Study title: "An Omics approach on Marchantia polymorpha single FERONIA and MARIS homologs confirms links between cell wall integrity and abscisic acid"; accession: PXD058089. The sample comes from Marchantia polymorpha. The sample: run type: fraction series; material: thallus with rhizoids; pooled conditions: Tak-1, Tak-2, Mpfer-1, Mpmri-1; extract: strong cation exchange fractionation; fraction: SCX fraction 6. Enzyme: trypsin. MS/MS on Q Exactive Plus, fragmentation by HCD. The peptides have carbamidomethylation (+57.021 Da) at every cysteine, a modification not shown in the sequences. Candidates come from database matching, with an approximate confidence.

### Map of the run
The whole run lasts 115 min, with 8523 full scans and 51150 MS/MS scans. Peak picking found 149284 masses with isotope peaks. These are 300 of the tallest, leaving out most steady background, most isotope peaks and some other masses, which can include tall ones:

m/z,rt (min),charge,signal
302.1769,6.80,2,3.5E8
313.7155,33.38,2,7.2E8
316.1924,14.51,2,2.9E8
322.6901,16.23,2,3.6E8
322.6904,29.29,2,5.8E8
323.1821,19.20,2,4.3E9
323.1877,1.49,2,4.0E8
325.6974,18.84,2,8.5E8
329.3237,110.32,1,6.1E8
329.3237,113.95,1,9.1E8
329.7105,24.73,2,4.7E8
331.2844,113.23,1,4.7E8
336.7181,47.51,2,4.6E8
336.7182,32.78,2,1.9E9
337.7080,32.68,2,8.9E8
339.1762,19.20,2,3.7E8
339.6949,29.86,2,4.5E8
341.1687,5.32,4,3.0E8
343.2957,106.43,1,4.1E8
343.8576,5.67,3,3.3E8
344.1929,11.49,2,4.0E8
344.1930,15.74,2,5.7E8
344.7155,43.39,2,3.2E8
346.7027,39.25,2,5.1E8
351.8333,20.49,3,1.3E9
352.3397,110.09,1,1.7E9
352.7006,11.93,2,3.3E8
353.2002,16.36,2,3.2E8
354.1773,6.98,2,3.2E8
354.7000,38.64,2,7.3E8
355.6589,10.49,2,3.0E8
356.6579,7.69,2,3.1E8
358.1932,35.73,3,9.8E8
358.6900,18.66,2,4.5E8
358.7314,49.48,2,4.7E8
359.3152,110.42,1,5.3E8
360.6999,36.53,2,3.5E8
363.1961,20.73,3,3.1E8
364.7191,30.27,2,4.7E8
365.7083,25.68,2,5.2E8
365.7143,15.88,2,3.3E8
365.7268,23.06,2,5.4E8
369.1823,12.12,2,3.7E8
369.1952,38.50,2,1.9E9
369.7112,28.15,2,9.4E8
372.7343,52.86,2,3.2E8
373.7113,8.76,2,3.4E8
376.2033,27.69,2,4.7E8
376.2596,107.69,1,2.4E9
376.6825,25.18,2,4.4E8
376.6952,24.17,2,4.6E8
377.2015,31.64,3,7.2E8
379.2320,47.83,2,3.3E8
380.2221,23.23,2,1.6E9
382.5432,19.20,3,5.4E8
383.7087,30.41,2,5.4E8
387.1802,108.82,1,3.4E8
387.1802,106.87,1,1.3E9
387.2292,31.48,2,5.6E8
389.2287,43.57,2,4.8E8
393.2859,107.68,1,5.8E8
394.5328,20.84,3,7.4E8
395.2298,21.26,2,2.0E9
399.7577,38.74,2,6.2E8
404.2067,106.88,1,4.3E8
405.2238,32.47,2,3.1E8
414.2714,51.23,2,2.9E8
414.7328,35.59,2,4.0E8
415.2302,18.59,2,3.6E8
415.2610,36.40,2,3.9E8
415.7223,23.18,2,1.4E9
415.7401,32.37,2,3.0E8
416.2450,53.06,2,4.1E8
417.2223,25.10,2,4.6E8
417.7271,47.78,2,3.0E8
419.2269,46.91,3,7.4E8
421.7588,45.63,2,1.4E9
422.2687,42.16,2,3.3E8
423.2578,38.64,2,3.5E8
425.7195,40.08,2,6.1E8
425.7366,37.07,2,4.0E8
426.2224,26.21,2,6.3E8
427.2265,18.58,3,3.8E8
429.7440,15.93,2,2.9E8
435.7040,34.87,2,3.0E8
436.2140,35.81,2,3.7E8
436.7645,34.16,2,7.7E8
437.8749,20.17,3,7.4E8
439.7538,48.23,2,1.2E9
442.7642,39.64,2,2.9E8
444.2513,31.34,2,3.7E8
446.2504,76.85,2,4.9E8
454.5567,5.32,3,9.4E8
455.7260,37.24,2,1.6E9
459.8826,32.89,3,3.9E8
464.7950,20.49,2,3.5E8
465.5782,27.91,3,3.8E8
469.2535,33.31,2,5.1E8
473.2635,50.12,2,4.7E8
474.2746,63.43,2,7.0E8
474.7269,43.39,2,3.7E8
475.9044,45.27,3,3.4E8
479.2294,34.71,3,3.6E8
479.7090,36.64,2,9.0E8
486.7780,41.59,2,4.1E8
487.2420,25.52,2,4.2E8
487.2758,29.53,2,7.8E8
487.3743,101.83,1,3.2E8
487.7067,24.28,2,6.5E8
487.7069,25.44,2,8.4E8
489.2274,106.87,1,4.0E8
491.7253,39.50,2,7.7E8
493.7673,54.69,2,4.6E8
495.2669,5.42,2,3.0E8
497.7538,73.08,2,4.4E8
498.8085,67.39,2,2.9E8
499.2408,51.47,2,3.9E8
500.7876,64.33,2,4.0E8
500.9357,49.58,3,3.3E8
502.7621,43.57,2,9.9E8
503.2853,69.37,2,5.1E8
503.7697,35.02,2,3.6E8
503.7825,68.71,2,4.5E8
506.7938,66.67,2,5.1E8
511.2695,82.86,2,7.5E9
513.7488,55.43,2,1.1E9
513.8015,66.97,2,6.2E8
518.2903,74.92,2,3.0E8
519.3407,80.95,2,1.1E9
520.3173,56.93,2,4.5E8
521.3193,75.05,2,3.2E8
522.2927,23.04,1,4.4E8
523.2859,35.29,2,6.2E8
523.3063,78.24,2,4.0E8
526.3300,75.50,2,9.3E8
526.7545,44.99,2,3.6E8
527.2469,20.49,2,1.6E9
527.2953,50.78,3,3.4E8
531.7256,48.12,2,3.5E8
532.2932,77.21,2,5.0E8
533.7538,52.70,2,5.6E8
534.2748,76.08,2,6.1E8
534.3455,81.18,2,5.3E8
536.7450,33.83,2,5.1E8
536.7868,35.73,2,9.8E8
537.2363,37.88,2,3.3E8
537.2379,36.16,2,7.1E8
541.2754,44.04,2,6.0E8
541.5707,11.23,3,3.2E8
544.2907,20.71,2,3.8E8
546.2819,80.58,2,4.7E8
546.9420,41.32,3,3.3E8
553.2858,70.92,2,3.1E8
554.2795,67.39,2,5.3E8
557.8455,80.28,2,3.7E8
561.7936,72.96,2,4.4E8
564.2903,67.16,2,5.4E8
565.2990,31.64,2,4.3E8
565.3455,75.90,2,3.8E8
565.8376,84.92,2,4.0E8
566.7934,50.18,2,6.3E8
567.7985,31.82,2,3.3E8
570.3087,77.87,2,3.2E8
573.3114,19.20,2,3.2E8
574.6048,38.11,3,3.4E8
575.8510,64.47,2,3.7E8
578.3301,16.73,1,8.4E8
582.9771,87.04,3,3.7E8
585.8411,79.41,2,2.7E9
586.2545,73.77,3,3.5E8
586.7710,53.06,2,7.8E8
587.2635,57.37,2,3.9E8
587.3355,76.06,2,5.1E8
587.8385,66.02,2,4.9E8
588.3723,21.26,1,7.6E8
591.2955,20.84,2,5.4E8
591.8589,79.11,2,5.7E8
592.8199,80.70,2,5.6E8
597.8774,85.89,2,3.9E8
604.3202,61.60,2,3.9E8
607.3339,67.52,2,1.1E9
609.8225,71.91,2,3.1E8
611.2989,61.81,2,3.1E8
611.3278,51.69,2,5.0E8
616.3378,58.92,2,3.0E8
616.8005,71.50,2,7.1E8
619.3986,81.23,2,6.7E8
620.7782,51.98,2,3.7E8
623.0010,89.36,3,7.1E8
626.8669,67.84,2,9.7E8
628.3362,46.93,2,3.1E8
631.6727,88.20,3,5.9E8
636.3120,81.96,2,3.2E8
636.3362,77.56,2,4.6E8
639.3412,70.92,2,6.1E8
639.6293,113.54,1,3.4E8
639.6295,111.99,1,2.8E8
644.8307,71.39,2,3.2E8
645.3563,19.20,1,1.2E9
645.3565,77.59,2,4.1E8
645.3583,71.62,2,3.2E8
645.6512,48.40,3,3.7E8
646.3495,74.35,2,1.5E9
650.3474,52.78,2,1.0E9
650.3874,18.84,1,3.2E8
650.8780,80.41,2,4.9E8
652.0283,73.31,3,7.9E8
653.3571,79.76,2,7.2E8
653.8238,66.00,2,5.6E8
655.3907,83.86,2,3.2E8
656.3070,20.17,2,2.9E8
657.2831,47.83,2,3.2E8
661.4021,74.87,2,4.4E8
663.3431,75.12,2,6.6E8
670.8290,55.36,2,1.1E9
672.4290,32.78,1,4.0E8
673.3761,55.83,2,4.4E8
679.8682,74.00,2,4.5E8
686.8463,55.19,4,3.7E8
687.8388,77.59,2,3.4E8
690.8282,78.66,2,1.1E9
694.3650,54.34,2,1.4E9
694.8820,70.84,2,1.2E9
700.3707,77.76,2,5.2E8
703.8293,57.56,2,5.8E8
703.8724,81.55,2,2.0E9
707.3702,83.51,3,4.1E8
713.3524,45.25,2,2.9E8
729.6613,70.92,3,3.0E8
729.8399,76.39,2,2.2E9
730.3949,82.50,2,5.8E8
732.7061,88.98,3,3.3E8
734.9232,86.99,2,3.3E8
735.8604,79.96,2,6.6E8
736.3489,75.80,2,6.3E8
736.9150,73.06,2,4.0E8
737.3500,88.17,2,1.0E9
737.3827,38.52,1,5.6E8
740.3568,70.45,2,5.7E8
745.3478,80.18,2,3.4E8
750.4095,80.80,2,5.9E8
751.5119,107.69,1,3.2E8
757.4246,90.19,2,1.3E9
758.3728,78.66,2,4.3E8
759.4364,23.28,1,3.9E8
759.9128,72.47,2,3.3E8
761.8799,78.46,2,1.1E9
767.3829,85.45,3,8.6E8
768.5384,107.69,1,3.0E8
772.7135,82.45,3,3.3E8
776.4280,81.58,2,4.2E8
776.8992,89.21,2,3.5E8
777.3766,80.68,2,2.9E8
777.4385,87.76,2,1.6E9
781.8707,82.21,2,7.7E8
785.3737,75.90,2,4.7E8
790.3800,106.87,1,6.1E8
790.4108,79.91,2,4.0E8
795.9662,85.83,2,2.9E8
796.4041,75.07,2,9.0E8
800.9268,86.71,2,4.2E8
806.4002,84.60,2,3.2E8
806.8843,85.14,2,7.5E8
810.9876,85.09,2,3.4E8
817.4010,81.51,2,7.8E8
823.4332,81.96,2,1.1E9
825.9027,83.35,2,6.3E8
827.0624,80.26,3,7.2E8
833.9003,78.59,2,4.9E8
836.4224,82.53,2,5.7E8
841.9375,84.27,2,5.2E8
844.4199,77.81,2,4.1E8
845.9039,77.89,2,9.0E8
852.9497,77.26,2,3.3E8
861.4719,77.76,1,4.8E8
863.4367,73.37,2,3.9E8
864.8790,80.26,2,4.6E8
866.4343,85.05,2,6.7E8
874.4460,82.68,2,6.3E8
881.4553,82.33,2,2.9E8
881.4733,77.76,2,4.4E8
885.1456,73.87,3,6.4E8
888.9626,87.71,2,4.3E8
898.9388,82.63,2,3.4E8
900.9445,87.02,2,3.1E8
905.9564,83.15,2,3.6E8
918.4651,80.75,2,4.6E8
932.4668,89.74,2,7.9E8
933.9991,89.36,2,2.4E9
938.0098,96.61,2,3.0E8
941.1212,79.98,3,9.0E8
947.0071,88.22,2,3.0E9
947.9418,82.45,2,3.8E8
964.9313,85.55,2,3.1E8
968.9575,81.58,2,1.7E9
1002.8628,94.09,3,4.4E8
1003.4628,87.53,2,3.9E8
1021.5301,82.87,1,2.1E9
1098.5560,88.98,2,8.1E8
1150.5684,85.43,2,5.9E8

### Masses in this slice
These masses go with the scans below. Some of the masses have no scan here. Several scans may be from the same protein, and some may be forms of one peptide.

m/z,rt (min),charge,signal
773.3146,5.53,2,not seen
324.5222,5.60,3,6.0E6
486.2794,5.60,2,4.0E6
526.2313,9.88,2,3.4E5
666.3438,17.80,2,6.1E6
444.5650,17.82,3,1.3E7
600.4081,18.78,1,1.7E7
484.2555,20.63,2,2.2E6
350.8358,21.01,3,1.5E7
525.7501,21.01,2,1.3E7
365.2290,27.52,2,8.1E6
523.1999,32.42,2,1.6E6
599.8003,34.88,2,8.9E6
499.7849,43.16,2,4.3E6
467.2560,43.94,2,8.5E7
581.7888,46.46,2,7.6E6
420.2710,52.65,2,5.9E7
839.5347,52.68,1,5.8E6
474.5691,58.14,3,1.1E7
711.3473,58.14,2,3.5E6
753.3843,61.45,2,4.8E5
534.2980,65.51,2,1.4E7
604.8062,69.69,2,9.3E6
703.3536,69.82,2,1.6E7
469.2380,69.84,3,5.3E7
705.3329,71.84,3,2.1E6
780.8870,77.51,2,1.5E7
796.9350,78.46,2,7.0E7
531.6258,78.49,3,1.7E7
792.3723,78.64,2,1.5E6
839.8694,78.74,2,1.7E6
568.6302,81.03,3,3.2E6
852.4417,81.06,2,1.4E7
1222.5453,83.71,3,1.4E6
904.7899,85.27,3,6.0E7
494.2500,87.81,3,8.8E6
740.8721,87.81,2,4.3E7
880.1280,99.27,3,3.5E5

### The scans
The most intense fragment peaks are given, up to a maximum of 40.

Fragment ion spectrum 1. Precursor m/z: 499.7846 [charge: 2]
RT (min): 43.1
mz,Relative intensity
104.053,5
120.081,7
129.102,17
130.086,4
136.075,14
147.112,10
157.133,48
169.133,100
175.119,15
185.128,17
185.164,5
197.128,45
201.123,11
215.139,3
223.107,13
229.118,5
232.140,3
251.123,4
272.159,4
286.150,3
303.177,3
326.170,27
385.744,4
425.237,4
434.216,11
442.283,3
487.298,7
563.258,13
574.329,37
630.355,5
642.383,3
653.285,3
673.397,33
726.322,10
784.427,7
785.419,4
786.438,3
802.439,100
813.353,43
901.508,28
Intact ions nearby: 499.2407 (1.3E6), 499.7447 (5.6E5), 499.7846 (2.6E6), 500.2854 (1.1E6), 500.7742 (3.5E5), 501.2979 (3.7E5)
First choice: PVEVSALQR [99%]
Assignments:
* 802.439 = y7
* 169.133 = a2
* 157.133 = internal-AL-28
* 197.128 = b2
* 574.329 = y5
* 673.397 = y6
* 901.508 = y8
* 326.170 = b3
* 185.128 = internal-AL
* 175.119 = y1
* 201.123 = internal-VE-28
* 487.298 = y4
* 784.427 = y7-18
* 229.118 = internal-VE
* 425.237 = b4
* 272.159 = internal-SAL
* 785.419 = y7-17
* 286.150 = y2-17
* 303.177 = y2

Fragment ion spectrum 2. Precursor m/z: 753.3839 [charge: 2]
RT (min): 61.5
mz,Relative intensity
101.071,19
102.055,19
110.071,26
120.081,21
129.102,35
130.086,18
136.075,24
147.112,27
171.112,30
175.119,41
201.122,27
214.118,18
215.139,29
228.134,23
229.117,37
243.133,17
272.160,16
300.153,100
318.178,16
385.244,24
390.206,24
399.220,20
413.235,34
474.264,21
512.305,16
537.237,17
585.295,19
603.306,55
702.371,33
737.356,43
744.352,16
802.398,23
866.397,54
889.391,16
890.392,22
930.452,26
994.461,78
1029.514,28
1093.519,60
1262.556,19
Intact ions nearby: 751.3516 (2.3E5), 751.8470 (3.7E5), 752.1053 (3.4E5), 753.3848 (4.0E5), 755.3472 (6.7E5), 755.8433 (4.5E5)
First choice: LGEIVQETVM[Oxidation]QSR [99%]
Assignments:
* 300.153 = b3
* 994.461 = y8
* 1093.519 = y9
* 866.397 = y7
* 737.356 = y6
* 175.119 = y1
* 413.235 = b4
* 171.112 = b2
* 215.139 = internal-EI-28
* 201.122 = internal-TV
* 930.452 = y8-64
* 385.244 = a4
* 390.206 = y3
* 802.398 = y7-64
* 228.134 = internal-VQ
* 399.220 = internal-GEIV
* 102.055 = immonium E
* 101.071 = immonium Q
* 243.133 = internal-EI
* 537.237 = y4
* 272.160 = a3
* 512.305 = b5

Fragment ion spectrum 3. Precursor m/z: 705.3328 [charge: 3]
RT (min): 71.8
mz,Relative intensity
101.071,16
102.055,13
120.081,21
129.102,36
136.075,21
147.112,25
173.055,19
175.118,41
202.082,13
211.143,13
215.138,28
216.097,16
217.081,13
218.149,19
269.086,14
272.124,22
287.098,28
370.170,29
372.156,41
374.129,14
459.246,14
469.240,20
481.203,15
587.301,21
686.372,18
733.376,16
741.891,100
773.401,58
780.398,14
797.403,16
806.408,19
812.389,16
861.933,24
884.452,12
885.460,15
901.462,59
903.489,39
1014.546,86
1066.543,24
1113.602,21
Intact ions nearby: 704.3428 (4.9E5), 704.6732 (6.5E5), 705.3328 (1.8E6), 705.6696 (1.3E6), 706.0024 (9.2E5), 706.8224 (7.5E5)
First choice: DGNSEEPSNAVIQSVQFHR [99%]
Assignments:
* 741.891 = y13^2+
* 1014.546 = y8
* 901.462 = y7
* 773.401 = y6
* 175.118 = y1
* 370.170 = internal-PSNA
* 287.098 = b3
* 861.933 = y15-18^2+
* 1113.602 = y9
* 120.081 = immonium F
* 587.301 = y4
* 469.240 = internal-PSNAV
* 806.408 = y14^2+
* 173.055 = b2
* 686.372 = y5
* 733.376 = y13-17^2+
* 797.403 = y14-18^2+
* 216.097 = internal-QS
* 101.071 = immonium Q
* 459.246 = y3
* 374.129 = b4
* 269.086 = b3-18
* 102.055 = immonium E
* 202.082 = internal-NS
* 217.081 = internal-SE

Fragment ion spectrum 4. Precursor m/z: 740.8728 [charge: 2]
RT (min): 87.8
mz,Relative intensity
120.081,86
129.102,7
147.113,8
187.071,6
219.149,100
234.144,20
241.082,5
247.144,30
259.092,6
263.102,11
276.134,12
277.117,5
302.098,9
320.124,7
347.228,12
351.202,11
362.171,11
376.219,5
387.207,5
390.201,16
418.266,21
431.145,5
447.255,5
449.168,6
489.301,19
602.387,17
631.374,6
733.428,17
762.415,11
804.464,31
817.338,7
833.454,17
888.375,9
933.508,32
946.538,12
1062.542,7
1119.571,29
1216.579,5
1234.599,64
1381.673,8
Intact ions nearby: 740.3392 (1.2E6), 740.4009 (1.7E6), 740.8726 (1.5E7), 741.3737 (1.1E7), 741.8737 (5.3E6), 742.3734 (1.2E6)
First choice: VFDGEEAMLAALSK [99%]
Assignments:
* 219.149 = a2
* 120.081 = immonium F
* 1234.599 = y12
* 933.508 = y9
* 804.464 = y8
* 247.144 = b2
* 1119.571 = y11
* 418.266 = y4
* 234.144 = y2
* 489.301 = y5
* 602.387 = y6
* 733.428 = y7
* 347.228 = y3
* 362.171 = b3
* 263.102 = internal-FD
* 302.098 = internal-DGE
* 1381.673 = y13
* 147.113 = y1
* 129.102 = y1-18
* 320.124 = internal-FDG
* 1062.542 = y10
* 187.071 = internal-GE
* 449.168 = internal-FDGE
* 387.207 = internal-AMLA
* 1216.579 = y12-18
Probably mixed in: EEFQLAMALAGATK (2+, m/z 740.38): b2 259.092, y4 376.219, y5 447.255, y7 631.374, y8 762.415, y9 833.454, y10 946.538

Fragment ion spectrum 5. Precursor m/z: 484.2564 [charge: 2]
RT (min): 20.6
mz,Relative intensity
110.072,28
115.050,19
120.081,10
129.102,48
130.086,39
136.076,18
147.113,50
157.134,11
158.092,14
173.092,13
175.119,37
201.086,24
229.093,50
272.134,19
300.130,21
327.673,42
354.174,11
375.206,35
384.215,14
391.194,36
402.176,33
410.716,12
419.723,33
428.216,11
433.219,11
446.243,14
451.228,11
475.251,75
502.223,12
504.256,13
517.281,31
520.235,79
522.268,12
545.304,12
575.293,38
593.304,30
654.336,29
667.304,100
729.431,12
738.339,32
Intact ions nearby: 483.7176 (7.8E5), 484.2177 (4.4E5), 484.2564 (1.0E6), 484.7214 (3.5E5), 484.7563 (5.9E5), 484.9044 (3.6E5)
First choice: EALHAAPMK [99%]
Assignments:
* 475.251 = precursor-18^2+
* 147.113 = y1
* 129.102 = y1-18
* 327.673 = y6^2+
* 130.086 = y1-17
* 575.293 = b6-18
* 375.206 = y3
* 517.281 = y5
* 593.304 = b6
* 654.336 = y6
* 110.072 = immonium H
* 201.086 = b2
* 446.243 = y4
* 384.215 = y7^2+
* 173.092 = a2
* 504.256 = b5-18
* 522.268 = b5
* 451.228 = b4
* 433.219 = b4-18
Probably mixed in: GGNAFESER (2+, m/z 483.72): b2 115.050, y1 175.119, b3 229.093, b4 300.130, y3 391.194, y4 520.235, y5 667.304, y6 738.339

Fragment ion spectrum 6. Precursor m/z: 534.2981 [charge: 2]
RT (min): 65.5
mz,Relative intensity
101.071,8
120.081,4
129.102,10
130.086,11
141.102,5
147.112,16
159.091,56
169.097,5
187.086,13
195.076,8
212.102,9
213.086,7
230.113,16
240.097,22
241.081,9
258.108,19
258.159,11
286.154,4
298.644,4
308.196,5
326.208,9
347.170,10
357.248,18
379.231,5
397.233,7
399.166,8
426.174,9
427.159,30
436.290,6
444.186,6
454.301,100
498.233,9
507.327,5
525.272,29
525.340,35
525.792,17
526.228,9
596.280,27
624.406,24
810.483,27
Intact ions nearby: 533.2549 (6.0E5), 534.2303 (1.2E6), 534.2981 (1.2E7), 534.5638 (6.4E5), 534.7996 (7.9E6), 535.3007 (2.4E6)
First choice: QEWVAPPLK [99%]
Assignments:
* 454.301 = y4
* 159.091 = immonium W
* 525.340 = y5
* 427.159 = b3-17
* 810.483 = y7
* 596.280 = b5-18
* 624.406 = y6
* 240.097 = b2-18
* 258.108 = b2
* 357.248 = y3
* 147.112 = y1
* 230.113 = a2
* 130.086 = y1-17
* 258.159 = internal-WV-28
* 129.102 = y1-18
* 526.228 = b4-17
* 426.174 = b3-18
* 241.081 = b2-17
* 101.071 = a1
* 397.233 = y7-17^2+
* 444.186 = b3
* 436.290 = y4-18
* 308.196 = internal-PPL
* 169.097 = internal-AP
* 141.102 = internal-AP-28
* 379.231 = internal-APPL
* 286.154 = internal-WV

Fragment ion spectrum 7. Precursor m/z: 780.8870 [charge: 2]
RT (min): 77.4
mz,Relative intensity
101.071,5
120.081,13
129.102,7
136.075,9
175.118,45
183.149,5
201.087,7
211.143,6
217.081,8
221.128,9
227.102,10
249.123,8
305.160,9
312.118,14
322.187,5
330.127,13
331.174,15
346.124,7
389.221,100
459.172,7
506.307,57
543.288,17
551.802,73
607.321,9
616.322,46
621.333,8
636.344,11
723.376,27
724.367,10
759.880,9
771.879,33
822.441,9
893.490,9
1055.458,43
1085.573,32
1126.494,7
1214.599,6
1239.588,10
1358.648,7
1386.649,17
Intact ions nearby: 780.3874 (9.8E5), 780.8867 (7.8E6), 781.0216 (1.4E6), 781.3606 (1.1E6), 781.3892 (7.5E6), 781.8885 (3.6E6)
First choice: [Acetyl]-ASEEPLDRDALFR [99%]
Assignments:
* 389.221 = y6^2+
* 551.802 = y9^2+
* 506.307 = y4
* 616.322 = y10^2+
* 175.118 = y1
* 1055.458 = b9
* 771.879 = precursor-18^2+
* 1085.573 = y9-17
* 1386.649 = b12
* 543.288 = y9-17^2+
* 312.118 = b3-18
* 120.081 = immonium F
* 330.127 = b3
* 724.367 = y12^2+
* 227.102 = internal-EP
* 1239.588 = b11
* 607.321 = y10-18^2+
* 305.160 = y2-17
* 217.081 = internal-SE
* 621.333 = y5
* 1358.648 = a12
* 1126.494 = b10
* 459.172 = b4
* 201.087 = b2
* 346.124 = internal-SEE
* 211.143 = internal-PL
* 183.149 = internal-PL-28
* 322.187 = y2

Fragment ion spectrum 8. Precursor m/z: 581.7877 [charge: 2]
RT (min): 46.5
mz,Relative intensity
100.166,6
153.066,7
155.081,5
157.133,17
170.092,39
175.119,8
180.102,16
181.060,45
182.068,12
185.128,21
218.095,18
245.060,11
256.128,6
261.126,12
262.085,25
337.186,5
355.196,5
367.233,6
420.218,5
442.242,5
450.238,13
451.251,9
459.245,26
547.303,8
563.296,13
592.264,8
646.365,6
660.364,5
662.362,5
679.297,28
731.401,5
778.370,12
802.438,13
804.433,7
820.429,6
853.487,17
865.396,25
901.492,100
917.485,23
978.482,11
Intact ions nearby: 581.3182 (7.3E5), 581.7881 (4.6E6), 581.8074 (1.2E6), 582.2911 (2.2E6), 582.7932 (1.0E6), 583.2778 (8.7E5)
First choice: NM[Oxidation]PGTVIAMGR [98%]
Assignments:
* 901.492 = y9
* 262.085 = b2
* 245.060 = b2-17
* 451.251 = y9^2+
* 175.119 = y1
* 547.303 = y5
* 804.433 = y8
* 646.365 = y6
* 256.128 = internal-PGT
* 355.196 = internal-PGTV
* 442.242 = y9-18^2+

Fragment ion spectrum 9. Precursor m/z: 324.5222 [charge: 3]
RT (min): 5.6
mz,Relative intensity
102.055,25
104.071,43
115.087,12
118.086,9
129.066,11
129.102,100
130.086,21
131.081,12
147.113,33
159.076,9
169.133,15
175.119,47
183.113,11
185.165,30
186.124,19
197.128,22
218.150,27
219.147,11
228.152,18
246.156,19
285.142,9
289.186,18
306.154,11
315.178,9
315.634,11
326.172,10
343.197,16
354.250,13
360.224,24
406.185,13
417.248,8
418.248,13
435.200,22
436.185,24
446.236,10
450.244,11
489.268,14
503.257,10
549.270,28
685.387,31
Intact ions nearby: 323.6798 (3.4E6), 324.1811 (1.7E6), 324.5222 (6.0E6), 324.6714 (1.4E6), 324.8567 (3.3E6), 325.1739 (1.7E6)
First choice: TGKPVEAAAK [99%]
Assignments:
* 129.102 = y1-18
* 147.113 = y1
* 685.387 = y7
* 218.150 = y2
* 102.055 = immonium E
* 360.224 = y4
* 130.086 = y1-17
* 289.186 = y3
* 343.197 = y7^2+
* 489.268 = y5
* 131.081 = a2
* 326.172 = internal-PVE
* 159.076 = b2

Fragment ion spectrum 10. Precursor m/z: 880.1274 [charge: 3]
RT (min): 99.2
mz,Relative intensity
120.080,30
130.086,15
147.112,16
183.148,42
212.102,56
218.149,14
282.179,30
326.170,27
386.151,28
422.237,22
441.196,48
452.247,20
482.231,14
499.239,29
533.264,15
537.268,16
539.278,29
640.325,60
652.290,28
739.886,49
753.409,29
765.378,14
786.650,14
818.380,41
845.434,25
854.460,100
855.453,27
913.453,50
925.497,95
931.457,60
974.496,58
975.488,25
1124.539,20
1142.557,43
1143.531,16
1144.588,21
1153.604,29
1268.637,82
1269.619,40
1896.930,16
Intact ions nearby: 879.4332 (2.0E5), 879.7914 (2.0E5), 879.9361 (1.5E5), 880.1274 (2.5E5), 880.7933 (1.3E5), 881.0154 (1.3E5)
First choice: unidentified

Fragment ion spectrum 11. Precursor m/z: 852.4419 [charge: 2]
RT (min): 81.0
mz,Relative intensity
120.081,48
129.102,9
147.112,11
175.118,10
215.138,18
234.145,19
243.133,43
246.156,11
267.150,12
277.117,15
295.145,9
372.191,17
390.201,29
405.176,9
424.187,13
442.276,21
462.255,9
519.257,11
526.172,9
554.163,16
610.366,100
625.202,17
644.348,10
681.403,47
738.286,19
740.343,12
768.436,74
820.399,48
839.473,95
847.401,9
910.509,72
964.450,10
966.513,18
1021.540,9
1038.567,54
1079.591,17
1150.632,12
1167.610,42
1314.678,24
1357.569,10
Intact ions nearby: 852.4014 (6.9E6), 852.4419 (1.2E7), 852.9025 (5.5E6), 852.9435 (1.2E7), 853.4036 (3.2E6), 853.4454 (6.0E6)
First choice: ELFFEQAASAPAPVAR [99%]
Assignments:
* 610.366 = y6
* 839.473 = y9
* 768.436 = y8
* 910.509 = y10
* 1038.567 = y11
* 120.081 = immonium F
* 681.403 = y7
* 243.133 = b2
* 1167.610 = y12
* 390.201 = b3
* 1314.678 = y13
* 442.276 = y4
* 215.138 = a2
* 372.191 = b3-18
* 277.117 = internal-FE
* 424.187 = internal-FFE
* 267.150 = internal-FF-28
* 519.257 = b4-18
* 246.156 = y2
* 175.118 = y1
* 295.145 = internal-FF
* 405.176 = internal-FEQ
* 847.401 = b7-18
* 1021.540 = y11-17

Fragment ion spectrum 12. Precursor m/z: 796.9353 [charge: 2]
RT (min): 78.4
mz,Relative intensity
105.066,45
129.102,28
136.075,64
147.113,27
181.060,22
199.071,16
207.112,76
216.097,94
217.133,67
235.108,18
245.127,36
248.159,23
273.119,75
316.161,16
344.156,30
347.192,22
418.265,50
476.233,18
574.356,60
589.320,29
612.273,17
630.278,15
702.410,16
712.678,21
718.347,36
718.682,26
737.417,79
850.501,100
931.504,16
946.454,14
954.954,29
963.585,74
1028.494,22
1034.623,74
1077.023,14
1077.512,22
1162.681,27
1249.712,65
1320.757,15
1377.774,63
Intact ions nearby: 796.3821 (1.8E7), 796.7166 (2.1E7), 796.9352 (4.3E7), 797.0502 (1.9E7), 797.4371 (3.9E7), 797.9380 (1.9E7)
First choice: SQGASQAILYGVGLTK [99%]
Assignments:
* 850.501 = y8
* 216.097 = b2
* 737.417 = y7
* 273.119 = b3
* 963.585 = y9
* 1034.623 = y10
* 1249.712 = y12
* 136.075 = immonium Y
* 1377.774 = y14
* 574.356 = y6
* 418.265 = y4
* 344.156 = b4
* 129.102 = y1-18
* 1162.681 = y11
* 147.113 = y1
* 248.159 = y2
* 612.273 = b7-18
* 316.161 = a4
* 199.071 = b2-17
* 1320.757 = y13
* 630.278 = b7
Probably mixed in: AYPFTDEKVEEM[Oxidation]TQILEAEK (3+, m/z 796.38): b2 235.108, y3 347.192, y4 476.233, y5 589.320, y8 931.504

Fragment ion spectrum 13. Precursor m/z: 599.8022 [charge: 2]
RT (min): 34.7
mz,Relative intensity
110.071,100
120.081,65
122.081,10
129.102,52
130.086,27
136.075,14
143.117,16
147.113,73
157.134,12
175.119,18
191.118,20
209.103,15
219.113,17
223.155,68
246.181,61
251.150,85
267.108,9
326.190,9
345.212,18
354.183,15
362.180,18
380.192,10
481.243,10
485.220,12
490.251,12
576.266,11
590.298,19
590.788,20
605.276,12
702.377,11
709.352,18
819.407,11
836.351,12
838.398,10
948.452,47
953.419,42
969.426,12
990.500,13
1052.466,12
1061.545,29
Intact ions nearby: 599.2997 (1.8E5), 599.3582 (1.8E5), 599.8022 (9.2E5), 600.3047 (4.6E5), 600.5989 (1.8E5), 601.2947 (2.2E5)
First choice: HLETIDEDVK [99%]
Assignments:
* 110.071 = immonium H
* 251.150 = b2
* 147.113 = y1
* 223.155 = a2
* 246.181 = y2
* 129.102 = y1-18
* 948.452 = y8
* 953.419 = b8
* 1061.545 = y9
* 130.086 = y1-17
* 709.352 = b6
* 362.180 = b3-18
* 605.276 = y5
* 490.251 = y4
* 819.407 = y7
* 838.398 = b7
* 481.243 = b4
* 380.192 = b3

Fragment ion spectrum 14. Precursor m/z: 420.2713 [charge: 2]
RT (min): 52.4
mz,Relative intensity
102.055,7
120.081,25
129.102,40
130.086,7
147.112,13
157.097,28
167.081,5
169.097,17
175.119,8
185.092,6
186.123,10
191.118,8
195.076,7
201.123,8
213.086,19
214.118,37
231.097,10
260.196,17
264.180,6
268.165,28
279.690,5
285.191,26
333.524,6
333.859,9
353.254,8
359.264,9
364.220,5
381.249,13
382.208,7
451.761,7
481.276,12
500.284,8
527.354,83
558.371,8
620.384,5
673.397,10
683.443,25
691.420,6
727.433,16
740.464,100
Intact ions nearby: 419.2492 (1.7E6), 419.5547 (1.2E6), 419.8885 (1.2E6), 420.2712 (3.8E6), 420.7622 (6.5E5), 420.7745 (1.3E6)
First choice: VGGVPAVLK [99%]
Assignments:
* 740.464 = y8
* 527.354 = y5
* 129.102 = a2
* 214.118 = b3
* 268.165 = internal-VPA
* 157.097 = b2
* 683.443 = y7
* 169.097 = internal-PA
* 260.196 = y2
* 147.112 = y1
* 381.249 = internal-PAVL
* 481.276 = b6
* 186.123 = a3
* 359.264 = y3
* 130.086 = y1-17
* 264.180 = y5^2+

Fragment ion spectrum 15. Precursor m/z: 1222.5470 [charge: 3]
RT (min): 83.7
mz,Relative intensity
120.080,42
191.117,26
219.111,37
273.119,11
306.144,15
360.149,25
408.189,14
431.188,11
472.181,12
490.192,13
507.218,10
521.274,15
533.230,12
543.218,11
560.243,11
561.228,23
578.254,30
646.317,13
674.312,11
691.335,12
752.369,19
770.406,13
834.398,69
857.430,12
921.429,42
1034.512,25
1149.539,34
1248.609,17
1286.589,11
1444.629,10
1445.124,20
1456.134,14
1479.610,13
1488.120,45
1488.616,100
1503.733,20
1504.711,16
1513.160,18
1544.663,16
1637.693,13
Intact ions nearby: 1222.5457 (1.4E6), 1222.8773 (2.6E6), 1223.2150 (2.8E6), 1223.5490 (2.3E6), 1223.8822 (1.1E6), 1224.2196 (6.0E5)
First choice: FASSNAISSDDFFDRDEGGGSPSAVDLSPSELM[Oxidation]NK [90%]
Assignments:
* 834.398 = y7
* 120.080 = immonium F
* 921.429 = y8
* 219.111 = b2
* 1149.539 = y10
* 578.254 = b6
* 191.117 = a2
* 360.149 = internal-ASSN
* 1034.512 = y9
* 561.228 = b6-17
* 1445.124 = y27^2+ iso1
* 1503.733 = y14
* 752.369 = y14^2+
* 1248.609 = y11
* 521.274 = y4
* 306.144 = b3
* 1456.134 = b29-18^2+
* 408.189 = y3
* 770.406 = y7-64
* 490.192 = b5-17
* 691.335 = b7
* 857.430 = y8-64
* 273.119 = internal-SNA
* 674.312 = b7-17
* 560.243 = b6-18
* 1444.629 = y27^2+
* 507.218 = b5

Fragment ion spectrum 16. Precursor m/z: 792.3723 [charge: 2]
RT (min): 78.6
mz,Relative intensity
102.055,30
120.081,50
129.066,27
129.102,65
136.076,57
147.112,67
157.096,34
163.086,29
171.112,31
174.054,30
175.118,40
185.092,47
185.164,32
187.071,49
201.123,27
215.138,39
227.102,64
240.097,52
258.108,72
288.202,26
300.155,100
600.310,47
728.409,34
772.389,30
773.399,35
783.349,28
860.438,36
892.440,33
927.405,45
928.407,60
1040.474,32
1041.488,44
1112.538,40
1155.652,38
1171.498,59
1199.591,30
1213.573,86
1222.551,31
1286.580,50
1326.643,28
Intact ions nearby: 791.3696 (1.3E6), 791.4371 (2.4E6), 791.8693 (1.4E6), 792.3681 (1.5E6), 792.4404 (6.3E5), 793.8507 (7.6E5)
First choice: SPIGGEFLTDCM[Oxidation]LK [60%]
Assignments:
* 147.112 = y1
* 129.102 = y1-18
* 1286.580 = y11
* 120.081 = immonium F
* 185.092 = b2
* 157.096 = a2
* 102.055 = immonium E
* 783.349 = y6

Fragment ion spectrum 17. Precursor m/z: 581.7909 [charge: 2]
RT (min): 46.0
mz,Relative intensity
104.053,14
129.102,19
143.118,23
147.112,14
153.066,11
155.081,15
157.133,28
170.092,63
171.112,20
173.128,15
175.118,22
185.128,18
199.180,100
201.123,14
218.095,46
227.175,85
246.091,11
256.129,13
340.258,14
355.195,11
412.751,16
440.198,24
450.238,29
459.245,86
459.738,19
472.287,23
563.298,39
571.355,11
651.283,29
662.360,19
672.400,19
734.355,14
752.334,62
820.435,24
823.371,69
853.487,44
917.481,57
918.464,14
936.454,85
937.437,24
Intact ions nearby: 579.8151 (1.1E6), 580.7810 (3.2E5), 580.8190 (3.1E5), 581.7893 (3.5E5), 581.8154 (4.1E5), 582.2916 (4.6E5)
First choice: NMPGTVIAM[Oxidation]GR [99%]
Assignments:
* 459.245 = y9^2+
* 917.481 = y9
* 218.095 = a2
* 853.487 = y9-64
* 563.298 = y5
* 450.238 = y9-18^2+
* 820.435 = y8
* 175.118 = y1
* 662.360 = y6
* 104.053 = immonium M
* 256.129 = internal-PGT
* 246.091 = b2
* 355.195 = internal-PGTV
Probably mixed in: LIIATGCTASR (2+, m/z 581.82): b2 227.175, b3 340.258, y6 651.283, y7 752.334, y8 823.371, y9 936.454

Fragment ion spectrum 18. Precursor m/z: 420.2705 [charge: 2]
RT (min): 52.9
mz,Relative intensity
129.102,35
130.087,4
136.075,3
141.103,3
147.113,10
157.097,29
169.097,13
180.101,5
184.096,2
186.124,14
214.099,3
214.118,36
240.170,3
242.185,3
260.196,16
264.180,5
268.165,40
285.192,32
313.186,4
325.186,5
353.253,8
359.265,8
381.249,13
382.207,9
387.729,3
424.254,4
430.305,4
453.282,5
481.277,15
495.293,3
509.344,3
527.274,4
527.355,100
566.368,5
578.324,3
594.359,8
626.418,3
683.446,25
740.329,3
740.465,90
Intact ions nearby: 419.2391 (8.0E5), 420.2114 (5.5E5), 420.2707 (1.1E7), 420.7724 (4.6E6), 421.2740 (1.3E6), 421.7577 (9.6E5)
The same precursor as scan 14. Recurring here: scan 14's b6, y1, y2, y3, y5, y5^2+, y7 and y8.
First choice: VGGVPAVLK [99%]
Assignments:
* 527.355 = y5
* 740.465 = y8
* 268.165 = internal-VPA
* 214.118 = b3
* 129.102 = a2
* 285.192 = a4
* 157.097 = b2
* 683.446 = y7
* 260.196 = y2
* 481.277 = b6
* 186.124 = a3
* 169.097 = internal-PA
* 381.249 = internal-PAVL
* 147.113 = y1
* 359.265 = y3
* 453.282 = a6
* 325.186 = internal-GVPA
* 264.180 = y5^2+
* 313.186 = b4
* 430.305 = y4
* 130.087 = y1-17
* 626.418 = y6
* 242.185 = y2-18
* 141.103 = internal-PA-28

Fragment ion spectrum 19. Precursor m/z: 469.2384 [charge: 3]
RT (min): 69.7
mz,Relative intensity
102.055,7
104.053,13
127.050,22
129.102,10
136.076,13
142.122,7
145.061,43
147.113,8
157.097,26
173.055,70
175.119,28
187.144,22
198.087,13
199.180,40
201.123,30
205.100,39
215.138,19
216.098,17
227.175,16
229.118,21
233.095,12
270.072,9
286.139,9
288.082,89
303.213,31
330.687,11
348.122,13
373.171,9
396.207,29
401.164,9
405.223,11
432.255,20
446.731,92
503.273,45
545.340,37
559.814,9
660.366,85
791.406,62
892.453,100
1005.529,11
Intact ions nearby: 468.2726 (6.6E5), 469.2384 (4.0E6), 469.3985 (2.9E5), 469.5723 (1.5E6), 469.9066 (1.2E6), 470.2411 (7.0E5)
First choice: DGDLITMDIEKR [99%]
Assignments:
* 892.453 = y7
* 446.731 = y7^2+
* 288.082 = b3
* 660.366 = y5
* 173.055 = b2
* 791.406 = y6
* 503.273 = y8^2+
* 145.061 = a2
* 199.180 = internal-LI-28
* 205.100 = internal-TM-28
* 545.340 = y4
* 303.213 = y2
* 201.123 = internal-DL-28
* 396.207 = y6^2+
* 175.119 = y1
* 187.144 = internal-IT-28
* 229.118 = internal-DL
* 432.255 = y3
* 215.138 = internal-IT
* 227.175 = internal-LI
* 104.053 = immonium M
* 348.122 = internal-TMD
* 233.095 = internal-TM
* 1005.529 = y8
* 330.687 = y5^2+
* 559.814 = y9^2+
* 286.139 = internal-GDL
* 373.171 = a4
* 401.164 = b4
* 270.072 = b3-18
* 102.055 = immonium E

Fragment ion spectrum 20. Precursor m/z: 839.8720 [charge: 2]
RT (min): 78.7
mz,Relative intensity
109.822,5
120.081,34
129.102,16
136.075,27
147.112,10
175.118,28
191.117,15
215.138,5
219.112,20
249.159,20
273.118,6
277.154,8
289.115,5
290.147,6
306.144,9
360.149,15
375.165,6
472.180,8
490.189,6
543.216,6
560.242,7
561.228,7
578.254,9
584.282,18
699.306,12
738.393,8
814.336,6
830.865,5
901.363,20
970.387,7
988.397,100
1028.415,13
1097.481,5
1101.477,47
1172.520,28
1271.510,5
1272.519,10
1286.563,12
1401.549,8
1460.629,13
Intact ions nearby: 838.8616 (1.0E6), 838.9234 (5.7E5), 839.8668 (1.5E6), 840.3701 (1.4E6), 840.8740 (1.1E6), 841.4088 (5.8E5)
Relative to scan 15, this peptide measures about 1986.89 Da lighter. The peaks in common include scan 15's b2, b3 and b6.
First choice: FASSNAISSDDFFDR [99%]
Assignments:
* 988.397 = y8
* 1101.477 = y9
* 120.081 = immonium F
* 175.118 = y1
* 1172.520 = y10
* 901.363 = y7
* 219.112 = b2
* 584.282 = y4
* 191.117 = a2
* 360.149 = internal-ASSN
* 1460.629 = y13
* 699.306 = y5
* 1286.563 = y11
* 306.144 = b3
* 578.254 = b6
* 970.387 = y8-18
* 561.228 = b6-17
* 560.242 = b6-18
* 814.336 = y6
* 273.118 = y2-17
* 290.147 = y2
* 375.165 = b4-18
* 490.189 = b5-17
* 289.115 = internal-SSN
* 830.865 = precursor-18^2+

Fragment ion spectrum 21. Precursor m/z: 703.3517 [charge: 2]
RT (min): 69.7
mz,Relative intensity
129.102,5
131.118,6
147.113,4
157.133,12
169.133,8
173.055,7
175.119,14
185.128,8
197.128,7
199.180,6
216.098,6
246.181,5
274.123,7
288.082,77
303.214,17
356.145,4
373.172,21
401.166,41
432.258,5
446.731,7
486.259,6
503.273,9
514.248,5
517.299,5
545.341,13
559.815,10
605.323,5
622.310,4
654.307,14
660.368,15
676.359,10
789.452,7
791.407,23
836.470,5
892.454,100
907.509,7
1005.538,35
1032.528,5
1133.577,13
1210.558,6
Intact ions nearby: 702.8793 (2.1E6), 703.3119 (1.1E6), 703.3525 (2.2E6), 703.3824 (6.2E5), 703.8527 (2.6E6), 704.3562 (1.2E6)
Same neutral mass as scan 19, in a different charge state and at about the same time. Shared peaks include that scan's y4, y5, y6, y7, y7^2+, y8, y8^2+ and y9^2+.
First choice: DGDLITMDIEKR [99%]
Assignments:
* 892.454 = y7
* 288.082 = b3
* 401.166 = b4
* 1005.538 = y8
* 791.407 = y6
* 373.172 = a4
* 303.214 = y2
* 660.368 = y5
* 175.119 = y1
* 545.341 = y4
* 559.815 = y9^2+
* 503.273 = y8^2+
* 446.731 = y7^2+
* 173.055 = b2
* 486.259 = a5
* 514.248 = b5
* 432.258 = y3

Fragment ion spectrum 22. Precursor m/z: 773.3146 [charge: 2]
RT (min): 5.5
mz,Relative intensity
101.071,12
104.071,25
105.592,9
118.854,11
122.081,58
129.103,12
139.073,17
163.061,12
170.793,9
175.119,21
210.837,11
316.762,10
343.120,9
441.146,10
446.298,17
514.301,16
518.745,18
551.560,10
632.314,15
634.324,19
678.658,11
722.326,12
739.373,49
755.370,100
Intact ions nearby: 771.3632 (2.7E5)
First choice: unidentified

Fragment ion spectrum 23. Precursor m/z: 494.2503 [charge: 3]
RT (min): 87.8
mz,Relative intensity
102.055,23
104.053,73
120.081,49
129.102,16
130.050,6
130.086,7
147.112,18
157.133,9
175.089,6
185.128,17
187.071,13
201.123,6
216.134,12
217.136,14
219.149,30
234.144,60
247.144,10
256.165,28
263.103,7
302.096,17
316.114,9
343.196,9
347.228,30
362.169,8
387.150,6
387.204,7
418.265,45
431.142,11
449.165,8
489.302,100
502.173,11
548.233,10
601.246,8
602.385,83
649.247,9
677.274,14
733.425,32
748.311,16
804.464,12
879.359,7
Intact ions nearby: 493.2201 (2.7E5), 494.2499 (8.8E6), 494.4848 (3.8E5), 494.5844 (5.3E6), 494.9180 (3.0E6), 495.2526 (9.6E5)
Same neutral mass as scan 4, in a different charge state and at about the same time. Recurring here: scan 4's y1, y2, y3, y4, y5, y6, y7 and y8.
First choice: VFDGEEAMLAALSK [99%]
Assignments:
* 489.302 = y5
* 602.385 = y6
* 104.053 = immonium M
* 234.144 = y2
* 120.081 = immonium F
* 418.265 = y4
* 733.425 = y7
* 347.228 = y3
* 219.149 = a2
* 256.165 = internal-LAA
* 102.055 = immonium E
* 147.112 = y1
* 302.096 = internal-DGE
* 185.128 = internal-LA
* 748.311 = b7
* 129.102 = y1-18
* 677.274 = b6
* 187.071 = internal-GE
* 804.464 = y8
* 216.134 = y2-18
* 431.142 = internal-DGEE
* 247.144 = b2
* 548.233 = b5
* 157.133 = internal-LA-28
* 316.114 = internal-GEE
* 343.196 = internal-AALS
* 449.165 = internal-FDGE
* 362.169 = b3
* 387.204 = internal-AMLA
* 263.103 = internal-FD
* 130.086 = y1-17
* 879.359 = b8
* 387.150 = internal-GEEA
* 201.123 = y4-17^2+

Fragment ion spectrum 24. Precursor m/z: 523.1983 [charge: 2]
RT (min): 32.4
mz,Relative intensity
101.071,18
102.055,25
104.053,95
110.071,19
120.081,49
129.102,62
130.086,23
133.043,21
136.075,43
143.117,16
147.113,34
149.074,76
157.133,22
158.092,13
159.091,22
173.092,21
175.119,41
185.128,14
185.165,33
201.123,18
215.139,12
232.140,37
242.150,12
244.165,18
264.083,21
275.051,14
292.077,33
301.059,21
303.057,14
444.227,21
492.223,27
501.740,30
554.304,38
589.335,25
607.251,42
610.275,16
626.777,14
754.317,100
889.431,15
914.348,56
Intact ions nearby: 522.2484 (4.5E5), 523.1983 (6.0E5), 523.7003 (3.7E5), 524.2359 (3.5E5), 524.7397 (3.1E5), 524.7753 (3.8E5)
First choice: MCFDCNAK [99%]
Assignments:
* 754.317 = y6
* 104.053 = immonium M
* 129.102 = y1-18
* 914.348 = y7
* 120.081 = immonium F
* 607.251 = y5
* 147.113 = y1
* 292.077 = b2
* 492.223 = y4
* 130.086 = y1-17
* 264.083 = a2
* 133.043 = immonium C(cam)
* 201.123 = y2-17

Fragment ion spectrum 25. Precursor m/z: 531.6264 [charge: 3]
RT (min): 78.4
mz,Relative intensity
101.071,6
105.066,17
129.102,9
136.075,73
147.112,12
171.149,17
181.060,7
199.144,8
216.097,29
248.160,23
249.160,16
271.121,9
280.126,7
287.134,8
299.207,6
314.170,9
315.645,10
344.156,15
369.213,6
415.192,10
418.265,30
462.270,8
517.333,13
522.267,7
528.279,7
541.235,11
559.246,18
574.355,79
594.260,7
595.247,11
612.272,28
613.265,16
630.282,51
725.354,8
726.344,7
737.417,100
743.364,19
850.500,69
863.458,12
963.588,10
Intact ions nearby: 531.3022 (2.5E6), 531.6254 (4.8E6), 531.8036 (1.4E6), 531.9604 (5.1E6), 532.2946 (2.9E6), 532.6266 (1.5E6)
Same neutral mass as scan 12, at another charge and at about the same time. Shared peaks include that scan's b7, y1, y2, y4, y6, y7, y8 and y9.
First choice: SQGASQAILYGVGLTK [99%]
Assignments:
* 737.417 = y7
* 574.355 = y6
* 136.075 = immonium Y
* 850.500 = y8
* 630.282 = b7
* 418.265 = y4
* 216.097 = b2
* 612.272 = b7-18
* 248.160 = y2
* 743.364 = b8
* 559.246 = b6
* 344.156 = b4
* 517.333 = y5
* 147.112 = y1
* 541.235 = b6-18
* 963.588 = y9
* 129.102 = y1-18
* 287.134 = internal-ASQ
* 725.354 = b8-18
* 726.344 = b8-17
* 369.213 = y7^2+
* 101.071 = immonium Q

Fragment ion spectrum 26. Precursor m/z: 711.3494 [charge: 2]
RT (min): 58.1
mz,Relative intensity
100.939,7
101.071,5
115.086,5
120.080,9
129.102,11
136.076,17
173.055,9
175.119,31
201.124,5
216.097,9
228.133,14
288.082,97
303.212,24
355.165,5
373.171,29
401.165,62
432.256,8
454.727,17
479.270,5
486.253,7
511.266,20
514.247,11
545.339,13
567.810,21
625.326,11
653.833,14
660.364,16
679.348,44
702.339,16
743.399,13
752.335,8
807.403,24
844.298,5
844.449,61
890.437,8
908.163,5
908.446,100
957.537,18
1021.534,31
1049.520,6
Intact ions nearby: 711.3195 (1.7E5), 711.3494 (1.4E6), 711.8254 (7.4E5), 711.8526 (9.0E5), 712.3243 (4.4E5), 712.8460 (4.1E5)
Against scan 19, this peptide measures about 15.99 Da heavier. The peaks in common include scan 19's b2, b3, b4, y1, y2, y3, y4 and y5. Shifted by that mass, divided by the ion's charge: that scan's y6 to 807.403, y7 to 908.446, y7^2+ to 454.727, y8 to 1021.534, y8^2+ to 511.266.
First choice: DGDLITM[Oxidation]DIEKR [99%]
Assignments:
* 908.446 = y7
* 288.082 = b3
* 401.165 = b4
* 844.449 = y7-64
* 679.348 = precursor-64^2+
* 175.119 = y1
* 1021.534 = y8
* 373.171 = a4
* 303.212 = y2
* 807.403 = y6
* 567.810 = y9^2+
* 511.266 = y8^2+
* 957.537 = y8-64
* 454.727 = y7^2+
* 702.339 = precursor-18^2+
* 660.364 = y5
* 653.833 = y11^2+
* 743.399 = y6-64
* 545.339 = y4
* 625.326 = y10^2+
* 514.247 = b5
* 173.055 = b2
* 890.437 = y7-18
* 432.256 = y3
* 486.253 = a5
* 479.270 = y8-64^2+

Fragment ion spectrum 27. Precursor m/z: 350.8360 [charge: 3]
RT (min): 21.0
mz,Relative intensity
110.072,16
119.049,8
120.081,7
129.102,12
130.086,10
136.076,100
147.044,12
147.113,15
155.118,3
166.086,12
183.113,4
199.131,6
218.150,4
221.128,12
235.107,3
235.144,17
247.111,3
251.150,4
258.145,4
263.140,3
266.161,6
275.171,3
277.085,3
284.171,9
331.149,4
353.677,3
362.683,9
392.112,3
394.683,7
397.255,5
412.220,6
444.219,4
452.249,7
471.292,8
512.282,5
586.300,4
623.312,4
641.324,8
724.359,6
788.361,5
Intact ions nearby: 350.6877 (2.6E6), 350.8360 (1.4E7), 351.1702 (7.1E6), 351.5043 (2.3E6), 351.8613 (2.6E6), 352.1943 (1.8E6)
First choice: YVM[Oxidation]EDLHK [99%]
Assignments:
* 136.076 = immonium Y
* 235.144 = a2
* 110.072 = immonium H
* 147.113 = y1
* 129.102 = y1-18
* 130.086 = y1-17
* 284.171 = y2
* 362.683 = y6-64^2+
* 641.324 = y5
* 394.683 = y6^2+
* 199.131 = y3^2+
* 412.220 = y7-64^2+
* 724.359 = y6-64
* 266.161 = y2-18
* 397.255 = y3
* 788.361 = y6
* 512.282 = y4
* 623.312 = y5-18
* 251.150 = internal-LH
* 444.219 = y7^2+
* 392.112 = internal-M[Oxidation]ED
* 277.085 = internal-M[Oxidation]E
* 263.140 = b2
* 247.111 = internal-VM[Oxidation]

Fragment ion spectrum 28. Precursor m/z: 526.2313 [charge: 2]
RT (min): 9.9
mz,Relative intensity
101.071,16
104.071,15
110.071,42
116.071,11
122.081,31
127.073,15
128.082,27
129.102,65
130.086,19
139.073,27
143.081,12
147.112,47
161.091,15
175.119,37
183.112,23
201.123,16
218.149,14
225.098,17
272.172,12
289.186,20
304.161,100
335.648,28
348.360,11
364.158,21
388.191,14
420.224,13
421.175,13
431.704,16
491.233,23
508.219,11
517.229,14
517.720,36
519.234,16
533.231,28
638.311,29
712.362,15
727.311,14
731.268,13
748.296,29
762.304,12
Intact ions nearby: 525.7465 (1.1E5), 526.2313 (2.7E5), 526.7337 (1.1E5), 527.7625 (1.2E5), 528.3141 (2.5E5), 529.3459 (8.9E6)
First choice: [Gln->pyro-Glu]-QVNGHNDER [99%]
Assignments:
* 304.161 = y2
* 110.071 = immonium H
* 175.119 = y1
* 517.720 = precursor-17^2+
* 748.296 = b7
* 335.648 = y5^2+
* 533.231 = y4
* 491.233 = a5
* 183.112 = a2
* 364.158 = y6^2+
* 101.071 = immonium Q
* 519.234 = b5
* 517.229 = precursor-18^2+
* 727.311 = y6
* 731.268 = b7-17

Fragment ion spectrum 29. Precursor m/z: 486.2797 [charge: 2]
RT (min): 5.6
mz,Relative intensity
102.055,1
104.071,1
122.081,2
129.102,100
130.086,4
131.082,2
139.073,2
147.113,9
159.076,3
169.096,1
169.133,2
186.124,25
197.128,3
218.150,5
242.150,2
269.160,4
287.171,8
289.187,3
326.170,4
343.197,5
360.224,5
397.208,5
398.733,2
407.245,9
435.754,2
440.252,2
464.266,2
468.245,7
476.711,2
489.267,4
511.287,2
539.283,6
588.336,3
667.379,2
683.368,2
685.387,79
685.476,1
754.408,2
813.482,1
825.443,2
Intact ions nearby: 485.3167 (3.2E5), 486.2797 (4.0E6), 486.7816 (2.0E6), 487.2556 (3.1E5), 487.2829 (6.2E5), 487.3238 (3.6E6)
The same neutral mass as scan 9, in a different charge state and at about the same time. Shared peaks include scan 9's b2, y1, y2, y3, y4, y5, y7 and y7^2+.
First choice: TGKPVEAAAK [99%]
Assignments:
* 129.102 = y1-18
* 685.387 = y7
* 186.124 = internal-GK
* 407.245 = y8^2+
* 147.113 = y1
* 287.171 = b3
* 468.245 = internal-PVEAA
* 539.283 = internal-PVEAAA
* 343.197 = y7^2+
* 397.208 = internal-PVEA
* 360.224 = y4
* 218.150 = y2
* 130.086 = y1-17
* 326.170 = internal-PVE
* 489.267 = y5
* 269.160 = b3-18
* 289.187 = y3
* 159.076 = b2
* 197.128 = internal-PV
* 588.336 = y6
* 667.379 = y7-18
* 169.133 = internal-PV-28
* 435.754 = y9^2+
* 754.408 = b8
* 398.733 = y8-17^2+
* 825.443 = b9
* 131.082 = a2
* 242.150 = b5^2+
* 683.368 = b7
* 813.482 = y8
* 102.055 = immonium E

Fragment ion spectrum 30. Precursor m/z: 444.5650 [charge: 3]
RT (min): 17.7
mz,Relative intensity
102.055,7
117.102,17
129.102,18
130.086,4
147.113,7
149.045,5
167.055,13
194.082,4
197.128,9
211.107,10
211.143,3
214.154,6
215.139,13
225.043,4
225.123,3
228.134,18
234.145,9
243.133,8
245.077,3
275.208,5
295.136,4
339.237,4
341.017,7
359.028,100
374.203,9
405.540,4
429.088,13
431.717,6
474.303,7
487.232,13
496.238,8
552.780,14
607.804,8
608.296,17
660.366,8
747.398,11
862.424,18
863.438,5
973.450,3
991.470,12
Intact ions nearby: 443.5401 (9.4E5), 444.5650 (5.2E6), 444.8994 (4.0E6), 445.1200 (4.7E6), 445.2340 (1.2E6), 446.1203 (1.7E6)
First choice: VQIEDSGEAQKK [99%]
Assignments:
* 129.102 = y1-18
* 228.134 = b2
* 862.424 = y8
* 608.296 = y11-17^2+
* 552.780 = y10^2+
* 487.232 = y9-18^2+
* 215.139 = internal-IE-28
* 991.470 = y9
* 747.398 = y7
* 211.107 = b2-17
* 374.203 = y7^2+
* 243.133 = internal-IE
* 496.238 = y9^2+
* 660.366 = y6
* 607.804 = y11-18^2+
* 474.303 = y4
* 147.113 = y1
* 102.055 = immonium E
* 431.717 = y8^2+
* 275.208 = y2
* 130.086 = y1-17
* 245.077 = internal-ED
* 973.450 = y9-18
* 225.123 = internal-IE-18

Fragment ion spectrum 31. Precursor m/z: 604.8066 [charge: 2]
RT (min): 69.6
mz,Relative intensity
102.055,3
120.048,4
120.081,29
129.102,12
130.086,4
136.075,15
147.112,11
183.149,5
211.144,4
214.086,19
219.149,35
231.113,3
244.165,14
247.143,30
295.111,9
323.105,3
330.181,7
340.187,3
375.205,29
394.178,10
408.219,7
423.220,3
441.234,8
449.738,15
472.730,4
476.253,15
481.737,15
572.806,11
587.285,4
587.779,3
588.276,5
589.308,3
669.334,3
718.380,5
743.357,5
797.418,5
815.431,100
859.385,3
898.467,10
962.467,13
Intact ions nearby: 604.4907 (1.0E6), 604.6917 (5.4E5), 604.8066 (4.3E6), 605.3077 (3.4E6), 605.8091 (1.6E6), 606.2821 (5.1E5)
First choice: VFM[Oxidation]PLETPMK [99%]
Assignments:
* 815.431 = y7
* 219.149 = a2
* 247.143 = b2
* 375.205 = y3
* 120.081 = immonium F
* 476.253 = y4
* 449.738 = y8-64^2+
* 481.737 = y8^2+
* 962.467 = y8
* 129.102 = y1-18
* 572.806 = precursor-64^2+
* 147.112 = y1
* 898.467 = y8-64
* 394.178 = b3
* 295.111 = internal-FM[Oxidation]
* 441.234 = internal-PLET
* 330.181 = b3-64
* 408.219 = y7^2+
* 718.380 = y6
* 183.149 = internal-PL-28
* 797.418 = y7-18
* 211.144 = internal-PL
* 130.086 = y1-17
* 472.730 = y8-18^2+
* 587.285 = y5-18
* 340.187 = internal-PLE
* 102.055 = immonium E

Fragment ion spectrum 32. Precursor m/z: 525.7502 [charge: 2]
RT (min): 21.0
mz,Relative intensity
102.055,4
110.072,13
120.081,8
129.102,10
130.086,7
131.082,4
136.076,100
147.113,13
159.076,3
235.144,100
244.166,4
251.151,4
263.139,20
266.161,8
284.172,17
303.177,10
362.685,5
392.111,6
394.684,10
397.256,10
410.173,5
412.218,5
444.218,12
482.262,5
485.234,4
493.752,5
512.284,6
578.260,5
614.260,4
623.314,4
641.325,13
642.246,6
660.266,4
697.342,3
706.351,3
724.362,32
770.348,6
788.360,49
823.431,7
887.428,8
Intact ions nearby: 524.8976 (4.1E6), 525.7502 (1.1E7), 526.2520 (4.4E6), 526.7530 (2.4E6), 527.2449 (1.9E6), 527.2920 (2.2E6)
Same neutral mass as scan 27, at another charge and at about the same time. Shared peaks include that scan's y1, y2, y3, y4, y5, y6, y6^2+ and y7^2+.
First choice: YVM[Oxidation]EDLHK [99%]
Assignments:
* 235.144 = a2
* 136.076 = immonium Y
* 788.360 = y6
* 724.362 = y6-64
* 263.139 = b2
* 284.172 = y2
* 641.325 = y5
* 110.072 = immonium H
* 147.113 = y1
* 444.218 = y7^2+
* 394.684 = y6^2+
* 397.256 = y3
* 129.102 = y1-18
* 887.428 = y7
* 266.161 = y2-18
* 130.086 = y1-17
* 823.431 = y7-64
* 512.284 = y4
* 770.348 = y6-18
* 392.111 = internal-M[Oxidation]ED
* 362.685 = y6-64^2+
* 410.173 = b3
* 412.218 = y7-64^2+
* 493.752 = precursor-64^2+
* 251.151 = internal-LH
* 623.314 = y5-18
* 102.055 = immonium E

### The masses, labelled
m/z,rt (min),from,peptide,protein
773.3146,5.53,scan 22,unlabelled,-
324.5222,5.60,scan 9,TGKPVEAAAK,Actin-related protein 4 (A0A2R6WRM8)
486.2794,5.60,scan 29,TGKPVEAAAK,Actin-related protein 4 (A0A2R6WRM8)
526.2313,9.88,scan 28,[Gln->pyro-Glu]-QVNGHNDER,Arf-GAP domain-containing protein (A0A176W7T4)
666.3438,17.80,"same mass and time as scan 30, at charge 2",VQIEDSGEAQKK,Arf-GAP domain-containing protein (A0A176W7T4)
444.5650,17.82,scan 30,VQIEDSGEAQKK,Arf-GAP domain-containing protein (A0A176W7T4)
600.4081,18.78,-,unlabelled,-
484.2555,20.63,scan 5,EALHAAPMK,Carboxypeptidase (A0A176VPR0)
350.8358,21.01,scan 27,YVM[Oxidation]EDLHK,dihydroxy-acid dehydratase (A0A176VD05)
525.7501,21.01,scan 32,YVM[Oxidation]EDLHK,dihydroxy-acid dehydratase (A0A176VD05)
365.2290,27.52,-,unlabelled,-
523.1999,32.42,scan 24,MCFDCNAK,Arf-GAP domain-containing protein (A0A176W7T4)
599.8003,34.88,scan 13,HLETIDEDVK,Carboxypeptidase (A0A176VPR0)
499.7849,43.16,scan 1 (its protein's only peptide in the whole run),PVEVSALQR,Phthiocerol/phthiodiolone dimycocerosyl transferase C-terminal domain-containing protein (A0A176VBS7) (rests on one peptide)
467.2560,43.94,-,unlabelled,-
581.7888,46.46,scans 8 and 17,NMPGTVIAM[Oxidation]GR,dihydroxy-acid dehydratase (A0A176VD05)
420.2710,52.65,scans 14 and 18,VGGVPAVLK,dihydroxy-acid dehydratase (A0A176VD05)
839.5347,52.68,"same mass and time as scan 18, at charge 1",VGGVPAVLK,dihydroxy-acid dehydratase (A0A176VD05)
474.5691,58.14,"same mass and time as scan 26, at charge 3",DGDLITM[Oxidation]DIEKR,dihydroxy-acid dehydratase (A0A176VD05)
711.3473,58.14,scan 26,DGDLITM[Oxidation]DIEKR,dihydroxy-acid dehydratase (A0A176VD05)
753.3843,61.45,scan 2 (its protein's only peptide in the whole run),LGEIVQETVM[Oxidation]QSR,Helicase ATP-binding domain-containing protein (A0AAF6ALU7) (rests on one peptide)
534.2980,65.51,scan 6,QEWVAPPLK,dihydroxy-acid dehydratase (A0A176VD05)
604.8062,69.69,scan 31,VFM[Oxidation]PLETPMK,dihydroxy-acid dehydratase (A0A176VD05)
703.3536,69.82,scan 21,DGDLITMDIEKR,dihydroxy-acid dehydratase (A0A176VD05)
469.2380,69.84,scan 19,DGDLITMDIEKR,dihydroxy-acid dehydratase (A0A176VD05)
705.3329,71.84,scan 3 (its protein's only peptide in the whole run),DGNSEEPSNAVIQSVQFHR,U3 small nucleolar RNA-associated protein 18 homolog (A0A176WNC4) (rests on one peptide)
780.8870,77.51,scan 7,[Acetyl]-ASEEPLDRDALFR,Arf-GAP domain-containing protein (A0A176W7T4)
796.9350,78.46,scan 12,SQGASQAILYGVGLTK,dihydroxy-acid dehydratase (A0A176VD05)
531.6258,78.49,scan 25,SQGASQAILYGVGLTK,dihydroxy-acid dehydratase (A0A176VD05)
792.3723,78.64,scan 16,SPIGGEFLTDCM[Oxidation]LK (uncertain),"Actin-related protein 4 (A0A2R6WRM8), if the peptide is right"
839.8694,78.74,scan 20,FASSNAISSDDFFDR,Arf-GAP domain-containing protein (A0A176W7T4)
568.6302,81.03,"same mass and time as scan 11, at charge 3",ELFFEQAASAPAPVAR,Arf-GAP domain-containing protein (A0A176W7T4)
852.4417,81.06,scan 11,ELFFEQAASAPAPVAR,Arf-GAP domain-containing protein (A0A176W7T4)
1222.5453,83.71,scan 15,FASSNAISSDDFFDRDEGGGSPSAVDLSPSELM[Oxidation]NK,Arf-GAP domain-containing protein (A0A176W7T4)
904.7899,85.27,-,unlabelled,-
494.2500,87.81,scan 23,VFDGEEAMLAALSK,dihydroxy-acid dehydratase (A0A176VD05)
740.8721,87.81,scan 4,VFDGEEAMLAALSK,dihydroxy-acid dehydratase (A0A176VD05)
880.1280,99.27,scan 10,unlabelled,-

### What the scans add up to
- Scans 4, 6, 8, 12, 14, 17, 18, 19, 21, 23, 25, 26, 27, 31 and 32: 8 peptides of dihydroxy-acid dehydratase (AXG93_2482s1050, A0A176VD05). These scans cover residues 206-221, 317-327, 504-520, 556-565, 600-613, 690-701 and 717-725 of its 749 residues.
- Scans 5 and 13: 2 peptides of Carboxypeptidase (AXG93_1405s1010, A0A176VPR0). These scans cover residues 320-329 and 424-432 of its 551 residues.
- Scans 7, 11, 15, 20, 24, 28 and 30: 7 peptides of Arf-GAP domain-containing protein (AXG93_2515s1440, A0A176W7T4). These scans cover residues 2-14, 38-45, 169-177, 183-198, 317-328 and 359-393 of its 452 residues.